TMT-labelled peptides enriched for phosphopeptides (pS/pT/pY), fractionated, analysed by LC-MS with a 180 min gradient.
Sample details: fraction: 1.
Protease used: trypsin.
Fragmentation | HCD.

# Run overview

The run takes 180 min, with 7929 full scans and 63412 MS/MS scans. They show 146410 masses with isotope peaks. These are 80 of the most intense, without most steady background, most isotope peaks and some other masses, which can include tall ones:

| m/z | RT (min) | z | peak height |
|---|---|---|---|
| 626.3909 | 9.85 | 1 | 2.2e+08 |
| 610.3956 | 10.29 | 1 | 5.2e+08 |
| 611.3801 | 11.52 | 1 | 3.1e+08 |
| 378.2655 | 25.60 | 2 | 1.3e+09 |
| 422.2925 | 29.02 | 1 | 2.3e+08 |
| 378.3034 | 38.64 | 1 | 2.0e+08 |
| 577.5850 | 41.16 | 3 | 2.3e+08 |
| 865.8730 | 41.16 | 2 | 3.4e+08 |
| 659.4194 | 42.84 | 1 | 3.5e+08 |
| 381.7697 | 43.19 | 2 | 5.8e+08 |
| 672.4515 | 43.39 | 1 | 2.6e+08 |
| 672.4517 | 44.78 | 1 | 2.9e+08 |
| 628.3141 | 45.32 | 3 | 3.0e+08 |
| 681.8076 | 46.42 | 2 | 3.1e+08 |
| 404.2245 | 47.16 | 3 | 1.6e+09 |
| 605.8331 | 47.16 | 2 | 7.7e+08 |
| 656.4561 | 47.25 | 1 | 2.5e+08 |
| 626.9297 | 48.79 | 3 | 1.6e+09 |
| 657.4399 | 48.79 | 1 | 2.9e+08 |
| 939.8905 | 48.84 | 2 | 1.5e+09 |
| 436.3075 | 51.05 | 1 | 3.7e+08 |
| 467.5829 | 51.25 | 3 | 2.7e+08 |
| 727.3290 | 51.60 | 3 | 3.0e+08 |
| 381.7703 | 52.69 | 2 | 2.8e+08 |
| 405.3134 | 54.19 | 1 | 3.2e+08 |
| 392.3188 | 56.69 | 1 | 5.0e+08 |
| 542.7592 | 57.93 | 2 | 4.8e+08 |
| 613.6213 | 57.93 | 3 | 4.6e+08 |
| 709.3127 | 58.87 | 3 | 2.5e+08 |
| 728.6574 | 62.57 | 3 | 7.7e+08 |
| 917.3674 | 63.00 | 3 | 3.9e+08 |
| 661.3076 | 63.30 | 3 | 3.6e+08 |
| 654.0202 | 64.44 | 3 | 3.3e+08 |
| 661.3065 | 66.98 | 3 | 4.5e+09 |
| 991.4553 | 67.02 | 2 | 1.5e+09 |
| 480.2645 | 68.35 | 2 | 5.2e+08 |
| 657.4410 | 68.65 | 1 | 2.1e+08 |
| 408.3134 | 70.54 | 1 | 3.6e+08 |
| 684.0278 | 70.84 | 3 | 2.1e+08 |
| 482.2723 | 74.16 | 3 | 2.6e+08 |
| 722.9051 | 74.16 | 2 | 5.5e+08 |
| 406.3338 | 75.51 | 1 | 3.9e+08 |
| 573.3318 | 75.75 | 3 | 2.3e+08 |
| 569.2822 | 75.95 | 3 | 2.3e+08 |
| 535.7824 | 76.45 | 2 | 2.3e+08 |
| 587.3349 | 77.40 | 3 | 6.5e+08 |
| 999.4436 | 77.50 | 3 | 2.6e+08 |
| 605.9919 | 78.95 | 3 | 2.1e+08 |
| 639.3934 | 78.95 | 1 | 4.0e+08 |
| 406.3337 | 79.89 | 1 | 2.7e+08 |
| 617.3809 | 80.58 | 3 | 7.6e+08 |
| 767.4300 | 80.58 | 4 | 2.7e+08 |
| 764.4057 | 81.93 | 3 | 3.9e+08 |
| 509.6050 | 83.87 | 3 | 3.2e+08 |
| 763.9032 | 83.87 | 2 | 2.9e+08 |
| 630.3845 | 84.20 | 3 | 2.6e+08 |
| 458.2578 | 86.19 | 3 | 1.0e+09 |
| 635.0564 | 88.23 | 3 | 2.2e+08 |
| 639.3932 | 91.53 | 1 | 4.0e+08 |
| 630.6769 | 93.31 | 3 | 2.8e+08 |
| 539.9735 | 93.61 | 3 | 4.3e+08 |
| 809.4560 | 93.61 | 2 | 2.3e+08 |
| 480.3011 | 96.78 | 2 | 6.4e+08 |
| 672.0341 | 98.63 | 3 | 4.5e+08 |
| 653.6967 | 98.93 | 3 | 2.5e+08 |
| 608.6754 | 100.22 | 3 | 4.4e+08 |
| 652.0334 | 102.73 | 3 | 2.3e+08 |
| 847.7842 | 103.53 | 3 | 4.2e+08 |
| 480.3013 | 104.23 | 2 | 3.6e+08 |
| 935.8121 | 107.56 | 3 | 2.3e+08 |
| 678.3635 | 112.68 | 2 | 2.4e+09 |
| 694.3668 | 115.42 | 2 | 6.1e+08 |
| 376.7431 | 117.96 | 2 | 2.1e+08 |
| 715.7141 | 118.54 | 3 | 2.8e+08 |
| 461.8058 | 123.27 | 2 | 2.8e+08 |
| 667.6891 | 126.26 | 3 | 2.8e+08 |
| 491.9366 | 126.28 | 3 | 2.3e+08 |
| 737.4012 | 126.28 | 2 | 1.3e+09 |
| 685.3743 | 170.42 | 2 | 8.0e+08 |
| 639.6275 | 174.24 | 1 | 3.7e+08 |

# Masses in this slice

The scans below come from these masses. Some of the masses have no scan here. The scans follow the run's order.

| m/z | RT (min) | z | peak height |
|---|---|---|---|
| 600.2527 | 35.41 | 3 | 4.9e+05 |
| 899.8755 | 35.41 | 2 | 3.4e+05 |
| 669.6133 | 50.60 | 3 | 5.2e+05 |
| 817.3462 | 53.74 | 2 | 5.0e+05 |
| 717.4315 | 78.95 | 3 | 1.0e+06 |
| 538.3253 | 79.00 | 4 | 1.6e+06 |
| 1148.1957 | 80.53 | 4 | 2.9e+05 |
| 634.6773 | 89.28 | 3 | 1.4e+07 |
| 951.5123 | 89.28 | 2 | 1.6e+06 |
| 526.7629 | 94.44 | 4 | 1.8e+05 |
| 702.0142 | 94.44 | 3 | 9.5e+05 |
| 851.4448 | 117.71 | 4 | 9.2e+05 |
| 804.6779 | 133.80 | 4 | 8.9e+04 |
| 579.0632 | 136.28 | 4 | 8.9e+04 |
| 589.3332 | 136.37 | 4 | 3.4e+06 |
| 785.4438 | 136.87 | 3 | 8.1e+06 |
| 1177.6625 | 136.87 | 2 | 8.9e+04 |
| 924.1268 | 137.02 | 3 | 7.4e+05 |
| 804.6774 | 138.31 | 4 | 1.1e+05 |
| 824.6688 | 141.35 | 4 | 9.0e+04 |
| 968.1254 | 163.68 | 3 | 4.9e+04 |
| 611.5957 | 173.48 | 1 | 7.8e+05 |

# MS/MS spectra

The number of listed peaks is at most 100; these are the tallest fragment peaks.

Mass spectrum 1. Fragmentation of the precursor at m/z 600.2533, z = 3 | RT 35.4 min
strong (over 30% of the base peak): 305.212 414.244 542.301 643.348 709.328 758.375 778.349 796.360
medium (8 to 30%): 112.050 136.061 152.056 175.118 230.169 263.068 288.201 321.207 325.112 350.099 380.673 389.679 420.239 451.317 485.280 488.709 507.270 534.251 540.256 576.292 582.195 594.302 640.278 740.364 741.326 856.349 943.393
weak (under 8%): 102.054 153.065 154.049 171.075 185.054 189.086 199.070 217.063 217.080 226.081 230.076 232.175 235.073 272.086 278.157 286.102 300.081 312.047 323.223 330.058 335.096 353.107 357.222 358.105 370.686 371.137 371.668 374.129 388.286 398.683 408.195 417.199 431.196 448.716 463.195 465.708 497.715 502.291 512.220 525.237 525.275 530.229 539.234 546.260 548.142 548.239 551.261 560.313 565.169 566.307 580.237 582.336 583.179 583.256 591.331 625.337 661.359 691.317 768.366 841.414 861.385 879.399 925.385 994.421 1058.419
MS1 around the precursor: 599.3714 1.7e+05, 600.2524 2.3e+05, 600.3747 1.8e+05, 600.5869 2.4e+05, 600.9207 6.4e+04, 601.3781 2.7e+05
Peptide: (tmtpro)-DSSDSM(ox)DTGAGS(ph)IR
Estimated probability: 99%
Close rivals: none in contention
Peak annotations: y1 175.118, y2 288.201, y4 512.220, y5 583.256, y6 640.278, y7 741.326, y8 856.349, b1 420.239, b2 507.270, b3 594.302, b4 709.328, b5 796.360, b6 943.393, b7 1058.419, y3-H3PO4 357.222, y4-H3PO4 414.244, y5-H3PO4 485.280, y6-H3PO4 542.301, y7-H3PO4 643.348, y8-H3PO4 758.375, b3-H2O 576.292, b4-H2O 691.317, b5-H2O 778.349, b6-CH4SO 879.399, b6-H2O 925.385, b7-CH4SO 994.421, a3 566.307, a5 768.366, int. DT-CO 189.086, int. DT-H2O 199.070, int. SM(ox)-H2O 217.063, int. DT 217.080, int. SM(ox) 235.073, int. M(ox)D 263.068, int. DSM(ox) 350.099, whole tag 305.212

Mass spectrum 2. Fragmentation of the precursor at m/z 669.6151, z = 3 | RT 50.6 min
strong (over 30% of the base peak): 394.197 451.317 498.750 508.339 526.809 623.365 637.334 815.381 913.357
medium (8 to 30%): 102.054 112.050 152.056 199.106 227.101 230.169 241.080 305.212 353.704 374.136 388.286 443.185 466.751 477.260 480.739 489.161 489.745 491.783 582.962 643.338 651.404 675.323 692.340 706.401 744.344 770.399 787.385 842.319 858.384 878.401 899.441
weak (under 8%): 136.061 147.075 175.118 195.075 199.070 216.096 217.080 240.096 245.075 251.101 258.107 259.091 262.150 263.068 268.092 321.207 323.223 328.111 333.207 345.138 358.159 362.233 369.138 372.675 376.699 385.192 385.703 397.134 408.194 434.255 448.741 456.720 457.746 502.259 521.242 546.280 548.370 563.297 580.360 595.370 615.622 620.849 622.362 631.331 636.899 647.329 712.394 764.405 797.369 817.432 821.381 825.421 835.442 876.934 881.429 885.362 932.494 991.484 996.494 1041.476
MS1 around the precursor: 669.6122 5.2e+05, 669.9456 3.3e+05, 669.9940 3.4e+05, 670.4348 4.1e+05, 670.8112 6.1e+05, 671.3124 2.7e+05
Peptide: (tmtpro)-GDS(ph)ES(ph)APEM(ox)DGK(tmtpro)
Estimated probability: 98%
Close rivals: none in contention
Peak annotations: y1 451.317, y2 508.339, y3 623.365, y4 770.399, y4²⁺ 385.703, y5 899.441, y6 996.494, y6²⁺ 498.750, b1 362.233, b2 477.260, y4-CH4SO 706.401, y4-CH4SO²⁺ 353.704, y4-H2O²⁺ 376.699, y5-CH4SO 835.442, y5-H2O 881.429, y6-CH4SO 932.494, y6-CH4SO²⁺ 466.751, y6-H2O²⁺ 489.745, b3-H3PO4 546.280, b4-H3PO4 675.323, b5-H3PO4 842.319, b6-H3PO4 913.357, int. PEM(ox) 374.136, int. PEM(ox)D 489.161, imm E 102.054, whole tag 305.212

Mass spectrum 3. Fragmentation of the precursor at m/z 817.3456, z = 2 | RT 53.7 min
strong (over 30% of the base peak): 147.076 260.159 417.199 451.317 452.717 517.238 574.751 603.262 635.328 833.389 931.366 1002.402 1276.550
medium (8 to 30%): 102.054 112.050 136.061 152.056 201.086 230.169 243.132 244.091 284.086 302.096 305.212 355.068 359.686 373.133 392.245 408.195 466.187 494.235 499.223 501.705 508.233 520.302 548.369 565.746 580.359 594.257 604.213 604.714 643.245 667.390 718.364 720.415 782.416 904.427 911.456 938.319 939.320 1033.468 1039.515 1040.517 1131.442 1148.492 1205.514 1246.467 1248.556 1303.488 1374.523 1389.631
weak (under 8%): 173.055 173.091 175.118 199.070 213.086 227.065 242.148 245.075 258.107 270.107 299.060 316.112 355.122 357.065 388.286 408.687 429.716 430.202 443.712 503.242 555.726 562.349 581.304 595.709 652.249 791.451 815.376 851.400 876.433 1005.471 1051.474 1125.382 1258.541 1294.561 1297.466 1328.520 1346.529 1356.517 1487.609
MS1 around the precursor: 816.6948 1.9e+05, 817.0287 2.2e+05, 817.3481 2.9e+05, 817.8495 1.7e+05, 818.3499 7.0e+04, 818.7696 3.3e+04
Peptide: (tmtpro)-SQDT(ph)DAEDGALQ
Estimated probability: 99%
Close rivals: none in contention
Peak annotations: y1 147.076, y2 260.159, y5 503.242, b1 392.245, b2 520.302, b3 635.328, b5 931.366, b6 1002.402, b7 1131.442, b8 1246.467, b9 1303.488, b10 1374.523, b11 1487.609, y2-H2O 242.148, y2-NH3 243.132, b4-H3PO4 718.364, b5-H3PO4 833.389, b6-H3PO4 904.427, b7-H3PO4 1033.468, b8-H3PO4 1148.492, b9-H3PO4 1205.514, b10-H3PO4 1276.550, b10-H2O 1356.517, b11-H3PO4 1389.631, a10 1346.529, int. DG 173.055, int. AE-CO 173.091, int. AE 201.086, int. ED-H2O 227.065, int. QD 244.091, int. ED 245.075, int. EDG-H2O 284.086, int. EDG 302.096, int. DAE 316.112, int. AEDG 373.133, imm E 102.054, whole tag 305.212

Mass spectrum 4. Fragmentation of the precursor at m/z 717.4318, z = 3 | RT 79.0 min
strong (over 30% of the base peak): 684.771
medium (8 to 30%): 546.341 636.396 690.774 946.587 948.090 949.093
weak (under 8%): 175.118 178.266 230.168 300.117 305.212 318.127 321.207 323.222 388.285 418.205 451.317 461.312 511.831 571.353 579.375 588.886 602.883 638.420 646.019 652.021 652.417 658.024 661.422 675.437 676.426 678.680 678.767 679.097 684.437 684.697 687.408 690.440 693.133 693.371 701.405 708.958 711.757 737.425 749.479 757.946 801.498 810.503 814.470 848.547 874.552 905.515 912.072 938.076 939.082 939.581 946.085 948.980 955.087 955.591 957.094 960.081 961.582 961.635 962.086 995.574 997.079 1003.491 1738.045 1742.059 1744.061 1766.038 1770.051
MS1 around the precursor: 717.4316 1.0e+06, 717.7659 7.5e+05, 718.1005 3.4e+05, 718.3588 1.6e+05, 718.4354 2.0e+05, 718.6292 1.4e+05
Peptide: (tmtpro)-RK(tmtpro)ES(ph)LVLGQK(tmtpro)
Estimated probability: 99%
Close rivals: none in contention
Peak annotations: y1 451.317, y2 579.375, y3 636.396, y4 749.479, y5 848.547, y6 961.635, b1 461.312, b3²⁺ 511.831, b6²⁺ 701.405, b7²⁺ 757.946, b4-H3PO4²⁺ 546.341, b5-H3PO4²⁺ 602.883, b6-H3PO4²⁺ 652.417, b7-H3PO4²⁺ 708.958, b9-H3PO4²⁺ 801.498, prec-H3PO4³⁺ 684.771, prec-NH3³⁺ 711.757, whole tag 305.212

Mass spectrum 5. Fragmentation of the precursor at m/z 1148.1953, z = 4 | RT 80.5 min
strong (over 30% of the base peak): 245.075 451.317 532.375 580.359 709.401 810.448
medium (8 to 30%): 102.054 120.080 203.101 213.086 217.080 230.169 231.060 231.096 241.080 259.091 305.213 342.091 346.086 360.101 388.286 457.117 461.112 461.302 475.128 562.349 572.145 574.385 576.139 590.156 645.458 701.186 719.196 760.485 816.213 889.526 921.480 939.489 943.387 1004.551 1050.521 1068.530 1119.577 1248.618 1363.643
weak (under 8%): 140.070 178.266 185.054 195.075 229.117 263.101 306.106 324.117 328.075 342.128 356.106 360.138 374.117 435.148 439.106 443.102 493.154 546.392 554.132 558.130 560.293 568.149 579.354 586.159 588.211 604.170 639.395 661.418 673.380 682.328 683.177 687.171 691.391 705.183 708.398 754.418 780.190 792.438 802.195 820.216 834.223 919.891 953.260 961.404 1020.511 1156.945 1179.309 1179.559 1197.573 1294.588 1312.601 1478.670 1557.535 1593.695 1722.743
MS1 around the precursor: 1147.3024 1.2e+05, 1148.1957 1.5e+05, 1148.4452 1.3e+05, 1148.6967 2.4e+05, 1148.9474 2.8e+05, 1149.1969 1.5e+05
Peptide: VK(tmtpro)LDEDDEDDDEDDEDDEDDDDDDFDEEETEEK(tmtpro)
Estimated probability: 98%
Close rivals: none in contention
Peak annotations: y1 451.317, y2 580.359, y3 709.401, y4 810.448, y5 939.489, y6 1068.530, y7 1197.573, y8 1312.601, b2 532.375, b3 645.458, b4 760.485, b5 889.526, b6 1004.551, b7 1119.577, b7²⁺ 560.293, b8 1248.618, b9 1363.643, b9²⁺ 682.328, b10 1478.670, b11 1593.695, b12 1722.743, y2-H2O 562.349, y3-H2O 691.391, y4-H2O 792.438, y5-H2O 921.480, y6-H2O 1050.521, y7-H2O 1179.559, y8-H2O 1294.588, b24-NH3²⁺ 1557.535, int. ET-CO 203.101, int. ET-H2O 213.086, int. DE-CO 217.080, int. LD 229.117, int. DD 231.060, int. ET 231.096, int. EE-H2O 241.080, int. DE 245.075, int. EE 259.091, int. DF 263.101, int. DED-H2O 342.091, int. EET-H2O 342.128, int. DDD 346.086, int. DEE-H2O 356.106, int. DED 360.101, int. EET 360.138, int. DEE 374.117, int. DDDD 461.112, int. DEDD 475.128, int. DDDF 493.154, int. K(tmtpro)L 546.392, int. K(tmtpro)LD 661.418, imm E 102.054, imm F 120.080, whole tag 305.213

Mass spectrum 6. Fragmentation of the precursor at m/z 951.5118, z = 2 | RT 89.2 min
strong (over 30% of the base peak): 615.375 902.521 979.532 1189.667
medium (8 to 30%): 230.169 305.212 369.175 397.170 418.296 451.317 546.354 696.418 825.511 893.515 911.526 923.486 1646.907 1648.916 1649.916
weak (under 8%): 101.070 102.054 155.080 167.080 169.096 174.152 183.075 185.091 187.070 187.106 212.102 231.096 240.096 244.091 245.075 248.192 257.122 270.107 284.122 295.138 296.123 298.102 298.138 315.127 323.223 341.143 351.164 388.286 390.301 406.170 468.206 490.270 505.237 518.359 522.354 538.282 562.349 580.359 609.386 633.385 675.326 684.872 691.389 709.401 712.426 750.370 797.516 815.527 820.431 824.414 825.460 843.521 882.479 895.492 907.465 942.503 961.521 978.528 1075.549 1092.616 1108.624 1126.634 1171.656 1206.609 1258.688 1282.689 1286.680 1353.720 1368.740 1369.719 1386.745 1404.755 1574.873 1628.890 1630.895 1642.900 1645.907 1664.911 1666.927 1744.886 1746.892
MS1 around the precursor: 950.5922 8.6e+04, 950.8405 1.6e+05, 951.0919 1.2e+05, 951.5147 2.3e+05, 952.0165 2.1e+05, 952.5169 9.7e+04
Peptide: (tmtpro)-LQS(ph)PLPGESSAK(tmtpro)
Estimated probability: 99%
Close rivals: none in contention
Peak annotations: y1 451.317, y2 522.354, y3 609.386, y4 696.418, y5 825.460, y6 882.479, y7 979.532, y7²⁺ 490.270, y8 1092.616, y9 1189.667, b1 418.296, b2 546.354, b5 923.486, b8 1206.609, y7-H2O 961.521, y9-H2O 1171.656, y10-H3PO4 1258.688, y11-H3PO4 1386.745, b3-H3PO4 615.375, b4-H3PO4 712.426, b5-H3PO4 825.511, b8-H3PO4 1108.624, b10-H3PO4 1282.689, b11-H3PO4 1353.720, a1 390.301, a2 518.359, a5 895.492, prec-H3PO4²⁺ 902.521, prec-H2O²⁺ 942.503, int. PG 155.080, int. GE 187.070, int. PGE 284.122, imm Q 101.070, imm E 102.054, whole tag 305.212

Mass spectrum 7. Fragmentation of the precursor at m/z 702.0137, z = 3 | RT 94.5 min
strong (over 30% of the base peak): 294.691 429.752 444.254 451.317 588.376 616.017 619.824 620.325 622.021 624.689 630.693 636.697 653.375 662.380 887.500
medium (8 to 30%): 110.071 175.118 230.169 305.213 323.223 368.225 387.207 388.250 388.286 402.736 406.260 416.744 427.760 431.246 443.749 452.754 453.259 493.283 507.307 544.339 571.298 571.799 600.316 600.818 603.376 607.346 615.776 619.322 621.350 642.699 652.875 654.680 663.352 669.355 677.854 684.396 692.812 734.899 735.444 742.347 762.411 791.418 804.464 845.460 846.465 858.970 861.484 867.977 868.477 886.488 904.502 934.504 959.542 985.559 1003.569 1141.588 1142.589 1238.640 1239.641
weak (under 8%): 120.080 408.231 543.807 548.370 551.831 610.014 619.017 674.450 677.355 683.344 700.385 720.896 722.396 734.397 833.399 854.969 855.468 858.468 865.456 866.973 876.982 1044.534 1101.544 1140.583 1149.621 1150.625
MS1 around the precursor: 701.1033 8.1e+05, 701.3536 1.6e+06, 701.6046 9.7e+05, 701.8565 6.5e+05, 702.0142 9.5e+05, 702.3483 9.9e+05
Peptide: (tmtpro)-TTNTS(ph)LVTS(ph)FHK(tmtpro)
Estimated probability: 95%
Close rivals: none in contention
Peak annotations: y1 451.317, y2 588.376, y2²⁺ 294.691, y3 735.444, y3²⁺ 368.225, y9²⁺ 742.347, b1 406.260, b2 507.307, b3 621.350, b4 722.396, b7 1101.544, y4-H3PO4 804.464, y4-H3PO4²⁺ 402.736, y5-H3PO4²⁺ 453.259, b5-H3PO4 791.418, b6-H3PO4 904.502, b7-H3PO4 1003.569, prec-H3PO4³⁺ 669.355, imm H 110.071, imm F 120.080, whole tag 305.213

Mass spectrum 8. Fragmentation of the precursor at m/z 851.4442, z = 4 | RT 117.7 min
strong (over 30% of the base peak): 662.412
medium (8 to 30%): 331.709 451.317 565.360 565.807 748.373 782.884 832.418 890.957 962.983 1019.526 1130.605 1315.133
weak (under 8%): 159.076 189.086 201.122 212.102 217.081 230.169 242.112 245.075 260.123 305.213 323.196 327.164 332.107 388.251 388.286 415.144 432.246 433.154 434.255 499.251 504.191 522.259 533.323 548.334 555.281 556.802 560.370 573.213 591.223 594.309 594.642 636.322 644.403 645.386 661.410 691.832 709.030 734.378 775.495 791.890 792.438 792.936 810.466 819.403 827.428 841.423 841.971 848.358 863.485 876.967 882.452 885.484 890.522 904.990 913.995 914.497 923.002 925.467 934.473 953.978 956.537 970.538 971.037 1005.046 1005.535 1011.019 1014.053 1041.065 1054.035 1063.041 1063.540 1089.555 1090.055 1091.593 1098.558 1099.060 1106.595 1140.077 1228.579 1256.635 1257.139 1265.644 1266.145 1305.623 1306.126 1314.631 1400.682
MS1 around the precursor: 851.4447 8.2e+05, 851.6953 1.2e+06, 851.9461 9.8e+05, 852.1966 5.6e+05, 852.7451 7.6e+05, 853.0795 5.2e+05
Peptide: (tmtpro)-EVSSRPST(ph)PGLSVVSGISATSEDIPNK(tmtpro)
Estimated probability: 50%
Close rivals: (tmtpro)-EVSSRPS(ph)TPGLSVVSGISATSEDIPNK(tmtpro) (confidence 45%)
The peaks do not settle the modification site.
Peak annotations (best match): y1 451.317, y2 565.360, y3 662.412, y3²⁺ 331.709, y4 775.495, y4²⁺ 388.251, y5 890.522, y7 1106.595, b1 434.255, b2 533.323, b5 863.485, b5²⁺ 432.246, b8 1228.579, b10²⁺ 691.832, b11²⁺ 748.373, b12²⁺ 791.890, b13²⁺ 841.423, b14²⁺ 890.957, b15²⁺ 934.473, b16²⁺ 962.983, b17²⁺ 1019.526, b18²⁺ 1063.041, b19²⁺ 1098.558, b23²⁺ 1314.631, y2-NH3 548.334, y3-H2O 644.403, y3-NH3 645.386, y3-NH3²⁺ 323.196, b8-H3PO4 1130.605, b8-H3PO4²⁺ 565.807, b12-H2O²⁺ 782.884, b13-H3PO4²⁺ 792.438, b13-H2O²⁺ 832.418, b14-H3PO4²⁺ 841.971, b14-NH3²⁺ 882.452, b15-H3PO4²⁺ 885.484, b15-H2O²⁺ 925.467, b16-H3PO4²⁺ 913.995, b16-H2O²⁺ 953.978, b17-H3PO4²⁺ 970.538, b17-NH3²⁺ 1011.019, b18-H3PO4²⁺ 1014.053, b18-H2O²⁺ 1054.035, b19-NH3²⁺ 1090.055, b20-H2O²⁺ 1140.077, b23-H3PO4²⁺ 1265.644, b23-H2O²⁺ 1305.623, b23-NH3²⁺ 1306.126, int. SA 159.076, int. TS 189.086, int. LS 201.122, int. PN 212.102, int. SE 217.081, int. SAT-H2O 242.112, int. ED 245.075, int. SAT 260.123, int. SED 332.107, int. TSED 433.154, whole tag 305.213, b13-H3PO4²⁺ M+1 792.936, b16-H3PO4²⁺ M+1 914.497, b17-H3PO4²⁺ M+1 971.037, b18²⁺ M+1 1063.540, b19²⁺ M+1 1099.060, b23-H3PO4²⁺ M+1 1266.145, b23²⁺ M+1 1315.133

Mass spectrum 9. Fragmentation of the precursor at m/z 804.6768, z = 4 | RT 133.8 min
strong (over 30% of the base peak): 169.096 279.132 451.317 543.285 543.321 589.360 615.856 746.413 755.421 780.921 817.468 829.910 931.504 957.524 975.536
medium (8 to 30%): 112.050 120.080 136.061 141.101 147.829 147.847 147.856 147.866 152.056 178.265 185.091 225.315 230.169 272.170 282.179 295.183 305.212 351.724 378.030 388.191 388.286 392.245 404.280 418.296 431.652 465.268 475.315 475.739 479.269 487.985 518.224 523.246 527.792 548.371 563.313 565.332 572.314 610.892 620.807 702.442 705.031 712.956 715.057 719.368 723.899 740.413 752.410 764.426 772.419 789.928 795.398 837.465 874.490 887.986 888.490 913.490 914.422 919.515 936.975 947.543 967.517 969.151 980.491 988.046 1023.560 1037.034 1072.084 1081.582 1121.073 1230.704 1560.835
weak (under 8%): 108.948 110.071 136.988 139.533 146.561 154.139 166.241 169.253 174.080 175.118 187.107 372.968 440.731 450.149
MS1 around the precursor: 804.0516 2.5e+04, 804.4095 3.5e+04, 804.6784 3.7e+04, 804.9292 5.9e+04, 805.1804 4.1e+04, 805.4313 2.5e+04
Peptide: (tmtpro)-GLNLDGTPALSTLGGFS(ph)PASK(tmtpro)PSSPR
Estimated probability: 95%
Close rivals: none in contention
Peak annotations: y1 175.118, y2 272.170, y5 543.285, y9 1230.704, y9²⁺ 615.856, y13²⁺ 829.910, y15²⁺ 936.975, y16²⁺ 980.491, y17²⁺ 1037.034, y19²⁺ 1121.073, b2 475.315, b3 589.360, b4 702.442, b5 817.468, b6 874.490, b7 975.536, y11-H3PO4²⁺ 723.899, y12-H3PO4²⁺ 752.410, y13-H3PO4 1560.835, y13-H3PO4²⁺ 780.921, y14-H3PO4²⁺ 837.465, y15-H3PO4²⁺ 887.986, y16-H3PO4²⁺ 931.504, y17-H3PO4²⁺ 988.046, y18-H3PO4²⁺ 1023.560, y19-H3PO4²⁺ 1072.084, b7-H2O 957.524, a7 947.543, int. PA-CO 141.101, int. PA 169.096, int. PS 185.091, int. PAL 282.179, imm F 120.080, whole tag 305.212, y15-H3PO4²⁺ M+1 888.490

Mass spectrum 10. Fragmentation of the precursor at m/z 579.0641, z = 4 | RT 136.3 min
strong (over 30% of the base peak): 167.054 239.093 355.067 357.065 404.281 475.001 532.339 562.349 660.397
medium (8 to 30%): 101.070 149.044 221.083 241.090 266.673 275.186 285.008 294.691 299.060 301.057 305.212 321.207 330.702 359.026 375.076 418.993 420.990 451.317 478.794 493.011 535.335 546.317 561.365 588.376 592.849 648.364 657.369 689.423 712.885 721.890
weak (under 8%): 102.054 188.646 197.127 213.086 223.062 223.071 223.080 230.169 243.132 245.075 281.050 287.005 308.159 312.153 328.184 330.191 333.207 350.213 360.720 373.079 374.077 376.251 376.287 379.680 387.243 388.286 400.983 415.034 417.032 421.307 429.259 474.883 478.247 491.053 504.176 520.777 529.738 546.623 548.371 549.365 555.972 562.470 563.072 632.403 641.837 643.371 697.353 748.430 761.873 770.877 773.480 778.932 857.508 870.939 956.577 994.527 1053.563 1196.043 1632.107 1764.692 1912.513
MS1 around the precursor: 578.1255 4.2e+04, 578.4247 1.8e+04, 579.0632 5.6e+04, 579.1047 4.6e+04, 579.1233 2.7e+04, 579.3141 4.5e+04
Peptide: (tmtpro)-VQQLEEDIVS(ph)VTHK(tmtpro)
Estimated probability: 98%
Close rivals: none in contention
Peak annotations: y1 451.317, y2 588.376, y2²⁺ 294.691, y3 689.423, y5²⁺ 478.247, y8²⁺ 641.837, y10²⁺ 770.877, b1 404.281, b2 532.339, b3 660.397, b4 773.480, y5-H3PO4 857.508, y5-H3PO4²⁺ 429.259, y6-H3PO4 956.577, y6-H3PO4²⁺ 478.794, y7-H3PO4²⁺ 535.335, y8-H3PO4²⁺ 592.849, y9-H3PO4²⁺ 657.369, y9-H2O²⁺ 697.353, y10-H3PO4²⁺ 721.890, y10-H2O²⁺ 761.873, b3-NH3 643.371, a1 376.287, a3 632.403, int. DIV 328.184, imm Q 101.070, imm E 102.054, whole tag 305.212

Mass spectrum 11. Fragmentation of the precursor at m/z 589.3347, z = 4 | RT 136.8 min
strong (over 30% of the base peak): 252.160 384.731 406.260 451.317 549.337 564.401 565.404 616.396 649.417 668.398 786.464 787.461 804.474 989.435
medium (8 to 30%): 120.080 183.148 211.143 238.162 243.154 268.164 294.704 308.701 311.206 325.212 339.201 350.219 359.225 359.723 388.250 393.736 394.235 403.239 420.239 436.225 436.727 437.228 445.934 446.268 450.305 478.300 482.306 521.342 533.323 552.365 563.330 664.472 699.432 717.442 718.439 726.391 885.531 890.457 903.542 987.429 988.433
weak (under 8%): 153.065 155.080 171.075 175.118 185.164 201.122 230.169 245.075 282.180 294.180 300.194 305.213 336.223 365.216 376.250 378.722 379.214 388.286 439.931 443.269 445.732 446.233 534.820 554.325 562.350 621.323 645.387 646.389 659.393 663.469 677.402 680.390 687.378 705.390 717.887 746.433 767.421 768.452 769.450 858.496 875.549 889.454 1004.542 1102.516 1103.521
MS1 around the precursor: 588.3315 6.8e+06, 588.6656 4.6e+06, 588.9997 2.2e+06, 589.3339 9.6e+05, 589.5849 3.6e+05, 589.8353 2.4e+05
Peptide: (tmtpro)-TPITSVPLGPLASS(ph)PTK(tmtpro)
Estimated probability: 98%
Close rivals: none in contention
Peak annotations: y1 451.317, y2 552.365, y3 649.417, y3²⁺ 325.212, y9²⁺ 621.323, y11²⁺ 726.391, b1 406.260, b3 616.396, b4 717.442, b5 804.474, b6 903.542, y4-H3PO4 718.439, y4-H3PO4²⁺ 359.723, y5-H3PO4²⁺ 403.239, y11-H3PO4²⁺ 677.402, b4-H2O 699.432, b5-H2O 786.464, b6-H2O 885.531, a6 875.549, int. PLG 268.164, int. PLA 282.180, int. GPLA 339.201, int. PLGP 365.216, int. PLGPL 478.300, int. PLGPLA 549.337, whole tag 305.213

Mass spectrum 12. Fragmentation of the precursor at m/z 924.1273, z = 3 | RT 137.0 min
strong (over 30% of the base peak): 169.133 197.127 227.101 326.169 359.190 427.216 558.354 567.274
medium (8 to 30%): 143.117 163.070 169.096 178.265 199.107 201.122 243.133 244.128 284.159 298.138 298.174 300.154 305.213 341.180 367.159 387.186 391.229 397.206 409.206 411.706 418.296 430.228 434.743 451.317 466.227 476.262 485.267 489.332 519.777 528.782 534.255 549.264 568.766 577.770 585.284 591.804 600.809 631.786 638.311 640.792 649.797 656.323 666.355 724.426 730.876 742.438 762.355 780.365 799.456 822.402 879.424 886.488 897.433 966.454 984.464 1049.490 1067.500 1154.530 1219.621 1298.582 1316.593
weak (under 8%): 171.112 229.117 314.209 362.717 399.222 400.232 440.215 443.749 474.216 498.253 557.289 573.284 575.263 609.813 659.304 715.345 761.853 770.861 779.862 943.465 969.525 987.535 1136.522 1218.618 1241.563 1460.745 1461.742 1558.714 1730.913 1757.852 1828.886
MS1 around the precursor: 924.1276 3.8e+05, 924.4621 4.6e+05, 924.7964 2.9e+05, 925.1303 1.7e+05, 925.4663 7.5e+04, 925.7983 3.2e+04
Peptide: (tmtpro)-LAS(ph)PSGSTSSGLEVVAPEVTSAPVSG
Estimated probability: 99%
Close rivals: none in contention
Peak annotations: y2 163.070, y4 359.190, y5 430.228, y10 943.465, b1 418.296, b2 489.332, b3 656.323, b6 897.433, b7 984.464, b11 1316.593, b13 1558.714, y3-H2O 244.128, y4-H2O 341.180, b3-H3PO4 558.354, b3-H2O 638.311, b5-H3PO4 742.438, b5-H2O 822.402, b6-H3PO4 799.456, b6-H2O 879.424, b7-H3PO4 886.488, b7-H2O 966.454, b8-H3PO4 987.535, b8-H2O 1067.500, b9-H2O 1154.530, b10-H2O 1241.563, b11-H3PO4 1218.618, b11-H2O 1298.582, b13-H3PO4 1460.745, int. PVS 284.159, int. APE 298.138, int. GLE 300.154, int. PEV 326.169, int. SGLE 387.186, int. VAPE 397.206, int. GLEV 399.222, int. PEVT 427.216, int. PEVTSA 585.284, whole tag 305.213, b11-H3PO4 M+1 1219.621, b13-H3PO4 M+1 1461.742

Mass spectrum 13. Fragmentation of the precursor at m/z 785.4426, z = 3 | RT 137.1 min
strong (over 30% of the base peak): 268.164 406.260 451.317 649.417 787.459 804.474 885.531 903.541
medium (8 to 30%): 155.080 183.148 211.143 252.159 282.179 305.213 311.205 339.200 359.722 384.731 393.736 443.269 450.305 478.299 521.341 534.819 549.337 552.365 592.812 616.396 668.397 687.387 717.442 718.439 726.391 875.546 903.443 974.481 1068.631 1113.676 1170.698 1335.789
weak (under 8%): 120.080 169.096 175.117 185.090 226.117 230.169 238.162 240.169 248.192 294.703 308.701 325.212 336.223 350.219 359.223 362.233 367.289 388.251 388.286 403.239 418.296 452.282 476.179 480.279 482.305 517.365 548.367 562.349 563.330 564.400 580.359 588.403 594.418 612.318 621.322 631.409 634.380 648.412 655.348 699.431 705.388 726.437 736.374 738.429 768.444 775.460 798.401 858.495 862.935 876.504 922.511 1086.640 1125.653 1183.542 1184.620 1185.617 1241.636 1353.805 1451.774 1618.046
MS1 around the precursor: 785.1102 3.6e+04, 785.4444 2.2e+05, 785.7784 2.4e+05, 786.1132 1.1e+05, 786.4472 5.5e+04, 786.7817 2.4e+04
The same neutral mass as scan 11, in a different charge state and at about the same time. The peaks in common include scan 11's b5, b6, y1, y2, y3, y3²⁺, y9²⁺ and y11²⁺.
Peptide: (tmtpro)-TPITSVPLGPLASS(ph)PTK(tmtpro)
Estimated probability: 99%
Close rivals: none in contention
Peak annotations: y1 451.317, y2 552.365, y3 649.417, y3²⁺ 325.212, y5 903.443, y6 974.481, y8 1184.620, y8²⁺ 592.812, y9 1241.636, y9²⁺ 621.322, y11 1451.774, y11²⁺ 726.391, b1 406.260, b3 616.396, b4 717.442, b5 804.474, b6 903.541, b8 1113.676, b9 1170.698, y3-H2O 631.409, y4-H3PO4 718.439, y4-H2O 798.401, y4-H3PO4²⁺ 359.722, y5-H3PO4²⁺ 403.239, y6-H3PO4 876.504, y8-H3PO4 1086.640, y9-H2O²⁺ 612.318, y11-H3PO4 1353.805, b4-H2O 699.431, b6-H2O 885.531, a3 588.403, a6 875.546, int. GP 155.080, int. PI-CO 183.148, int. PI 211.143, int. PLG 268.164, int. PLA 282.179, int. GPLA 339.200, int. PLGPL 478.299, int. PLGPLA 549.337, whole tag 305.213, y8 M+1 1185.617

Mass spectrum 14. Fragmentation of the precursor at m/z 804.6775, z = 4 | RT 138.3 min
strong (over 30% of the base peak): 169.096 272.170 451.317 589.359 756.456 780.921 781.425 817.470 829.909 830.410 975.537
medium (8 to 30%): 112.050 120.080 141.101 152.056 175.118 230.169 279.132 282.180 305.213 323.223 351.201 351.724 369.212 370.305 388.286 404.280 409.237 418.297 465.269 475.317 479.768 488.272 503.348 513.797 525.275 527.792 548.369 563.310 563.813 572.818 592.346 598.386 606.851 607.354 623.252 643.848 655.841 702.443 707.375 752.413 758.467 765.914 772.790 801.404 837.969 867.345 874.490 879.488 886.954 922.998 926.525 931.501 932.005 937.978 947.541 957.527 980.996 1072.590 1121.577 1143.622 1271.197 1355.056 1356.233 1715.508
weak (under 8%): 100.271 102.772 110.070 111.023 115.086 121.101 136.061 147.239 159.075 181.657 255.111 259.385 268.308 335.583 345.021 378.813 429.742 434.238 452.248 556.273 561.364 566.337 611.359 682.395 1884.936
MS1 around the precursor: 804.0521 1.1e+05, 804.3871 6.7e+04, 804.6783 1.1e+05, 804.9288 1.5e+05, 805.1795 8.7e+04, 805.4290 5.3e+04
The same precursor as scan 9, but 5 min later. A modification may sit on another residue here, which would move the fragments between the two sites. Recurring here: that scan's b3, b4, b5, b6, b7, y1, y2 and y13²⁺.
Peptide: (tmtpro)-GLNLDGTPALSTLGGFSPASK(tmtpro)PSS(ph)PR
Estimated probability: 85%
Close rivals: (tmtpro)-GLNLDGTPALSTLGGFSPASK(tmtpro)PS(ph)SPR (confidence 10%)
The peaks do not settle the modification site.
Peak annotations (best match): y1 175.118, y2 272.170, y5 623.252, y9²⁺ 655.841, y12²⁺ 801.404, y13²⁺ 829.909, b2 475.317, b3 589.359, b4 702.443, b5 817.470, b6 874.490, b7 975.537, b8 1072.590, b9 1143.622, y5-H3PO4 525.275, y9-H3PO4²⁺ 606.851, y12-H3PO4²⁺ 752.413, y13-H3PO4²⁺ 780.921, y16-H3PO4²⁺ 931.501, b7-H2O 957.527, a3 561.364, a7 947.541, int. PAL 282.180, int. PALS 369.212, imm F 120.080, whole tag 305.213, y9-H3PO4²⁺ M+1 607.354, y13-H3PO4²⁺ M+1 781.425, y13²⁺ M+1 830.410, y16-H3PO4²⁺ M+1 932.005

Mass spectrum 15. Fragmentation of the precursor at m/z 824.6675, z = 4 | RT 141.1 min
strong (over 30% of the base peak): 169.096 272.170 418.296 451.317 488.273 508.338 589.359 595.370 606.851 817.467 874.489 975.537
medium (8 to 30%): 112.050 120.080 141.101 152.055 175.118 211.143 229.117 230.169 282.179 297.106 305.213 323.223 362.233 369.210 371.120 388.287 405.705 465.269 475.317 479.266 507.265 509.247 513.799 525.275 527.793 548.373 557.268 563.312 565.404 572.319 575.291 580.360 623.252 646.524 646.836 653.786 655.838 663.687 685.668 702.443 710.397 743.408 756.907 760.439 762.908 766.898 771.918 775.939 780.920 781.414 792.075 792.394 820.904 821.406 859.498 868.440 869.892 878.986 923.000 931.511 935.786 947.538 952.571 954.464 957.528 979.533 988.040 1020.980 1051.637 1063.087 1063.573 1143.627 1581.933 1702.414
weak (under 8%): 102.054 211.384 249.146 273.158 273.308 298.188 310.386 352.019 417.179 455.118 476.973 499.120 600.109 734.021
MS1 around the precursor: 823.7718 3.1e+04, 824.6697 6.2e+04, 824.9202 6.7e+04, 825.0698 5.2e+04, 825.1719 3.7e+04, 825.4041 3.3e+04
Relative to scan 14, the neutral mass is about 79.96 Da heavier. Recurring here: scan 14's b5, b6, b7, b9, y1, y2, y5 and y9²⁺. Moved by the same mass, divided by the ion's charge: that scan's y13²⁺ to 869.892.
Peptide: (tmtpro)-GLNLDGTPALSTLGGFS(ph)PASK(tmtpro)PSS(ph)PR
Estimated probability: 85%
Close rivals: (tmtpro)-GLNLDGTPALSTLGGFS(ph)PASK(tmtpro)PS(ph)SPR (confidence 10%)
The peaks do not settle the modification site.
Peak annotations (best match): y1 175.118, y2 272.170, y5 623.252, y9²⁺ 655.838, y13²⁺ 869.892, b1 362.233, b2 475.317, b3 589.359, b4 702.443, b5 817.467, b6 874.489, b7 975.537, b9 1143.627, y5-H3PO4 525.275, y9-H3PO4²⁺ 606.851, y9-H2O²⁺ 646.836, y12-H3PO4²⁺ 792.394, y13-H3PO4²⁺ 820.904, b7-H2O 957.528, a7 947.538, int. PAL 282.179, int. PALS 369.210, imm F 120.080, whole tag 305.213, y13-H3PO4²⁺ M+1 821.406

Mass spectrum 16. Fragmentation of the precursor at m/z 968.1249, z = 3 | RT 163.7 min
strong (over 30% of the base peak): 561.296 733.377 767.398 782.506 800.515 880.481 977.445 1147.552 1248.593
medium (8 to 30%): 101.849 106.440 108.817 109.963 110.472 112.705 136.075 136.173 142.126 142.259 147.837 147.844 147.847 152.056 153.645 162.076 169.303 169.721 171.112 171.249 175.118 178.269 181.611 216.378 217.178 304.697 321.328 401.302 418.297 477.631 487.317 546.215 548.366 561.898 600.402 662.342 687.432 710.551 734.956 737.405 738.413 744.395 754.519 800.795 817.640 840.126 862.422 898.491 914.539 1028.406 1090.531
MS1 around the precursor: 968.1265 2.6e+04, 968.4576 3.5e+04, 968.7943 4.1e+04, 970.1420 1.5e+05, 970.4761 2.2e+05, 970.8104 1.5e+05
Peptide: (tmtpro)-LS(ph)ISLPS(ph)YESLTGLDEATPTSTR
Estimated probability: 40%
Close rivals: (tmtpro)-LS(ph)ISLPSYES(ph)LTGLDEATPTSTR (confidence 40%); (tmtpro)-LS(ph)ISLPSY(ph)ESLTGLDEATPTSTR (confidence 15%)
The peaks do not settle the modification site.
Peak annotations (best match): y1 175.118, y5 561.296, y6 662.342, y7 733.377, y8 862.422, y9 977.445, y10 1090.531, y11 1147.552, y12 1248.593, b1 418.297, b5 898.491, b2-H3PO4 487.317, b3-H3PO4 600.402, b4-H3PO4 687.432, b4-H2O 767.398, b5-H3PO4 800.515, b5-H2O 880.481, int. GL 171.112, imm Y 136.075

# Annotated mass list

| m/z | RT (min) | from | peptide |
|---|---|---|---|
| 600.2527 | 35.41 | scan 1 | (tmtpro)-DSSDSM(ox)DTGAGS(ph)IR |
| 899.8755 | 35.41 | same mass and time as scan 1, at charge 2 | (tmtpro)-DSSDSM(ox)DTGAGS(ph)IR |
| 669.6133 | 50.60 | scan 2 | (tmtpro)-GDS(ph)ES(ph)APEM(ox)DGK(tmtpro) |
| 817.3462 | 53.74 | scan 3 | (tmtpro)-SQDT(ph)DAEDGALQ |
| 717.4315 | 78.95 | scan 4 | (tmtpro)-RK(tmtpro)ES(ph)LVLGQK(tmtpro) |
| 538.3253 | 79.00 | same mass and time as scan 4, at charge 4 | (tmtpro)-RK(tmtpro)ES(ph)LVLGQK(tmtpro) |
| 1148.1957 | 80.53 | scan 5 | VK(tmtpro)LDEDDEDDDEDDEDDEDDDDDDFDEEETEEK(tmtpro) |
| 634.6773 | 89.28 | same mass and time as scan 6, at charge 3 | (tmtpro)-LQS(ph)PLPGESSAK(tmtpro) |
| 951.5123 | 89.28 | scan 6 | (tmtpro)-LQS(ph)PLPGESSAK(tmtpro) |
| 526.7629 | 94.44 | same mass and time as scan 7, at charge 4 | (tmtpro)-TTNTS(ph)LVTS(ph)FHK(tmtpro) |
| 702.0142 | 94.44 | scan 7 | (tmtpro)-TTNTS(ph)LVTS(ph)FHK(tmtpro) |
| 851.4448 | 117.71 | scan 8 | (tmtpro)-EVSSRPST(ph)PGLSVVSGISATSEDIPNK(tmtpro) (site uncertain) |
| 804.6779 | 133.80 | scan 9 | (tmtpro)-GLNLDGTPALSTLGGFS(ph)PASK(tmtpro)PSSPR |
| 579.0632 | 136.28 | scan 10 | (tmtpro)-VQQLEEDIVS(ph)VTHK(tmtpro) |
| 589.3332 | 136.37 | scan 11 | (tmtpro)-TPITSVPLGPLASS(ph)PTK(tmtpro) |
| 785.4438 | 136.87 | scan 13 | (tmtpro)-TPITSVPLGPLASS(ph)PTK(tmtpro) |
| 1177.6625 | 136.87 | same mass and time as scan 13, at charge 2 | (tmtpro)-TPITSVPLGPLASS(ph)PTK(tmtpro) |
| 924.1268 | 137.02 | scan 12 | (tmtpro)-LAS(ph)PSGSTSSGLEVVAPEVTSAPVSG |
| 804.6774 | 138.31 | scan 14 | (tmtpro)-GLNLDGTPALSTLGGFSPASK(tmtpro)PSS(ph)PR (site uncertain) |
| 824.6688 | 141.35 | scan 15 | (tmtpro)-GLNLDGTPALSTLGGFS(ph)PASK(tmtpro)PSS(ph)PR (site uncertain) |
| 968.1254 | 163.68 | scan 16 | (tmtpro)-LS(ph)ISLPS(ph)YESLTGLDEATPTSTR (site uncertain) |
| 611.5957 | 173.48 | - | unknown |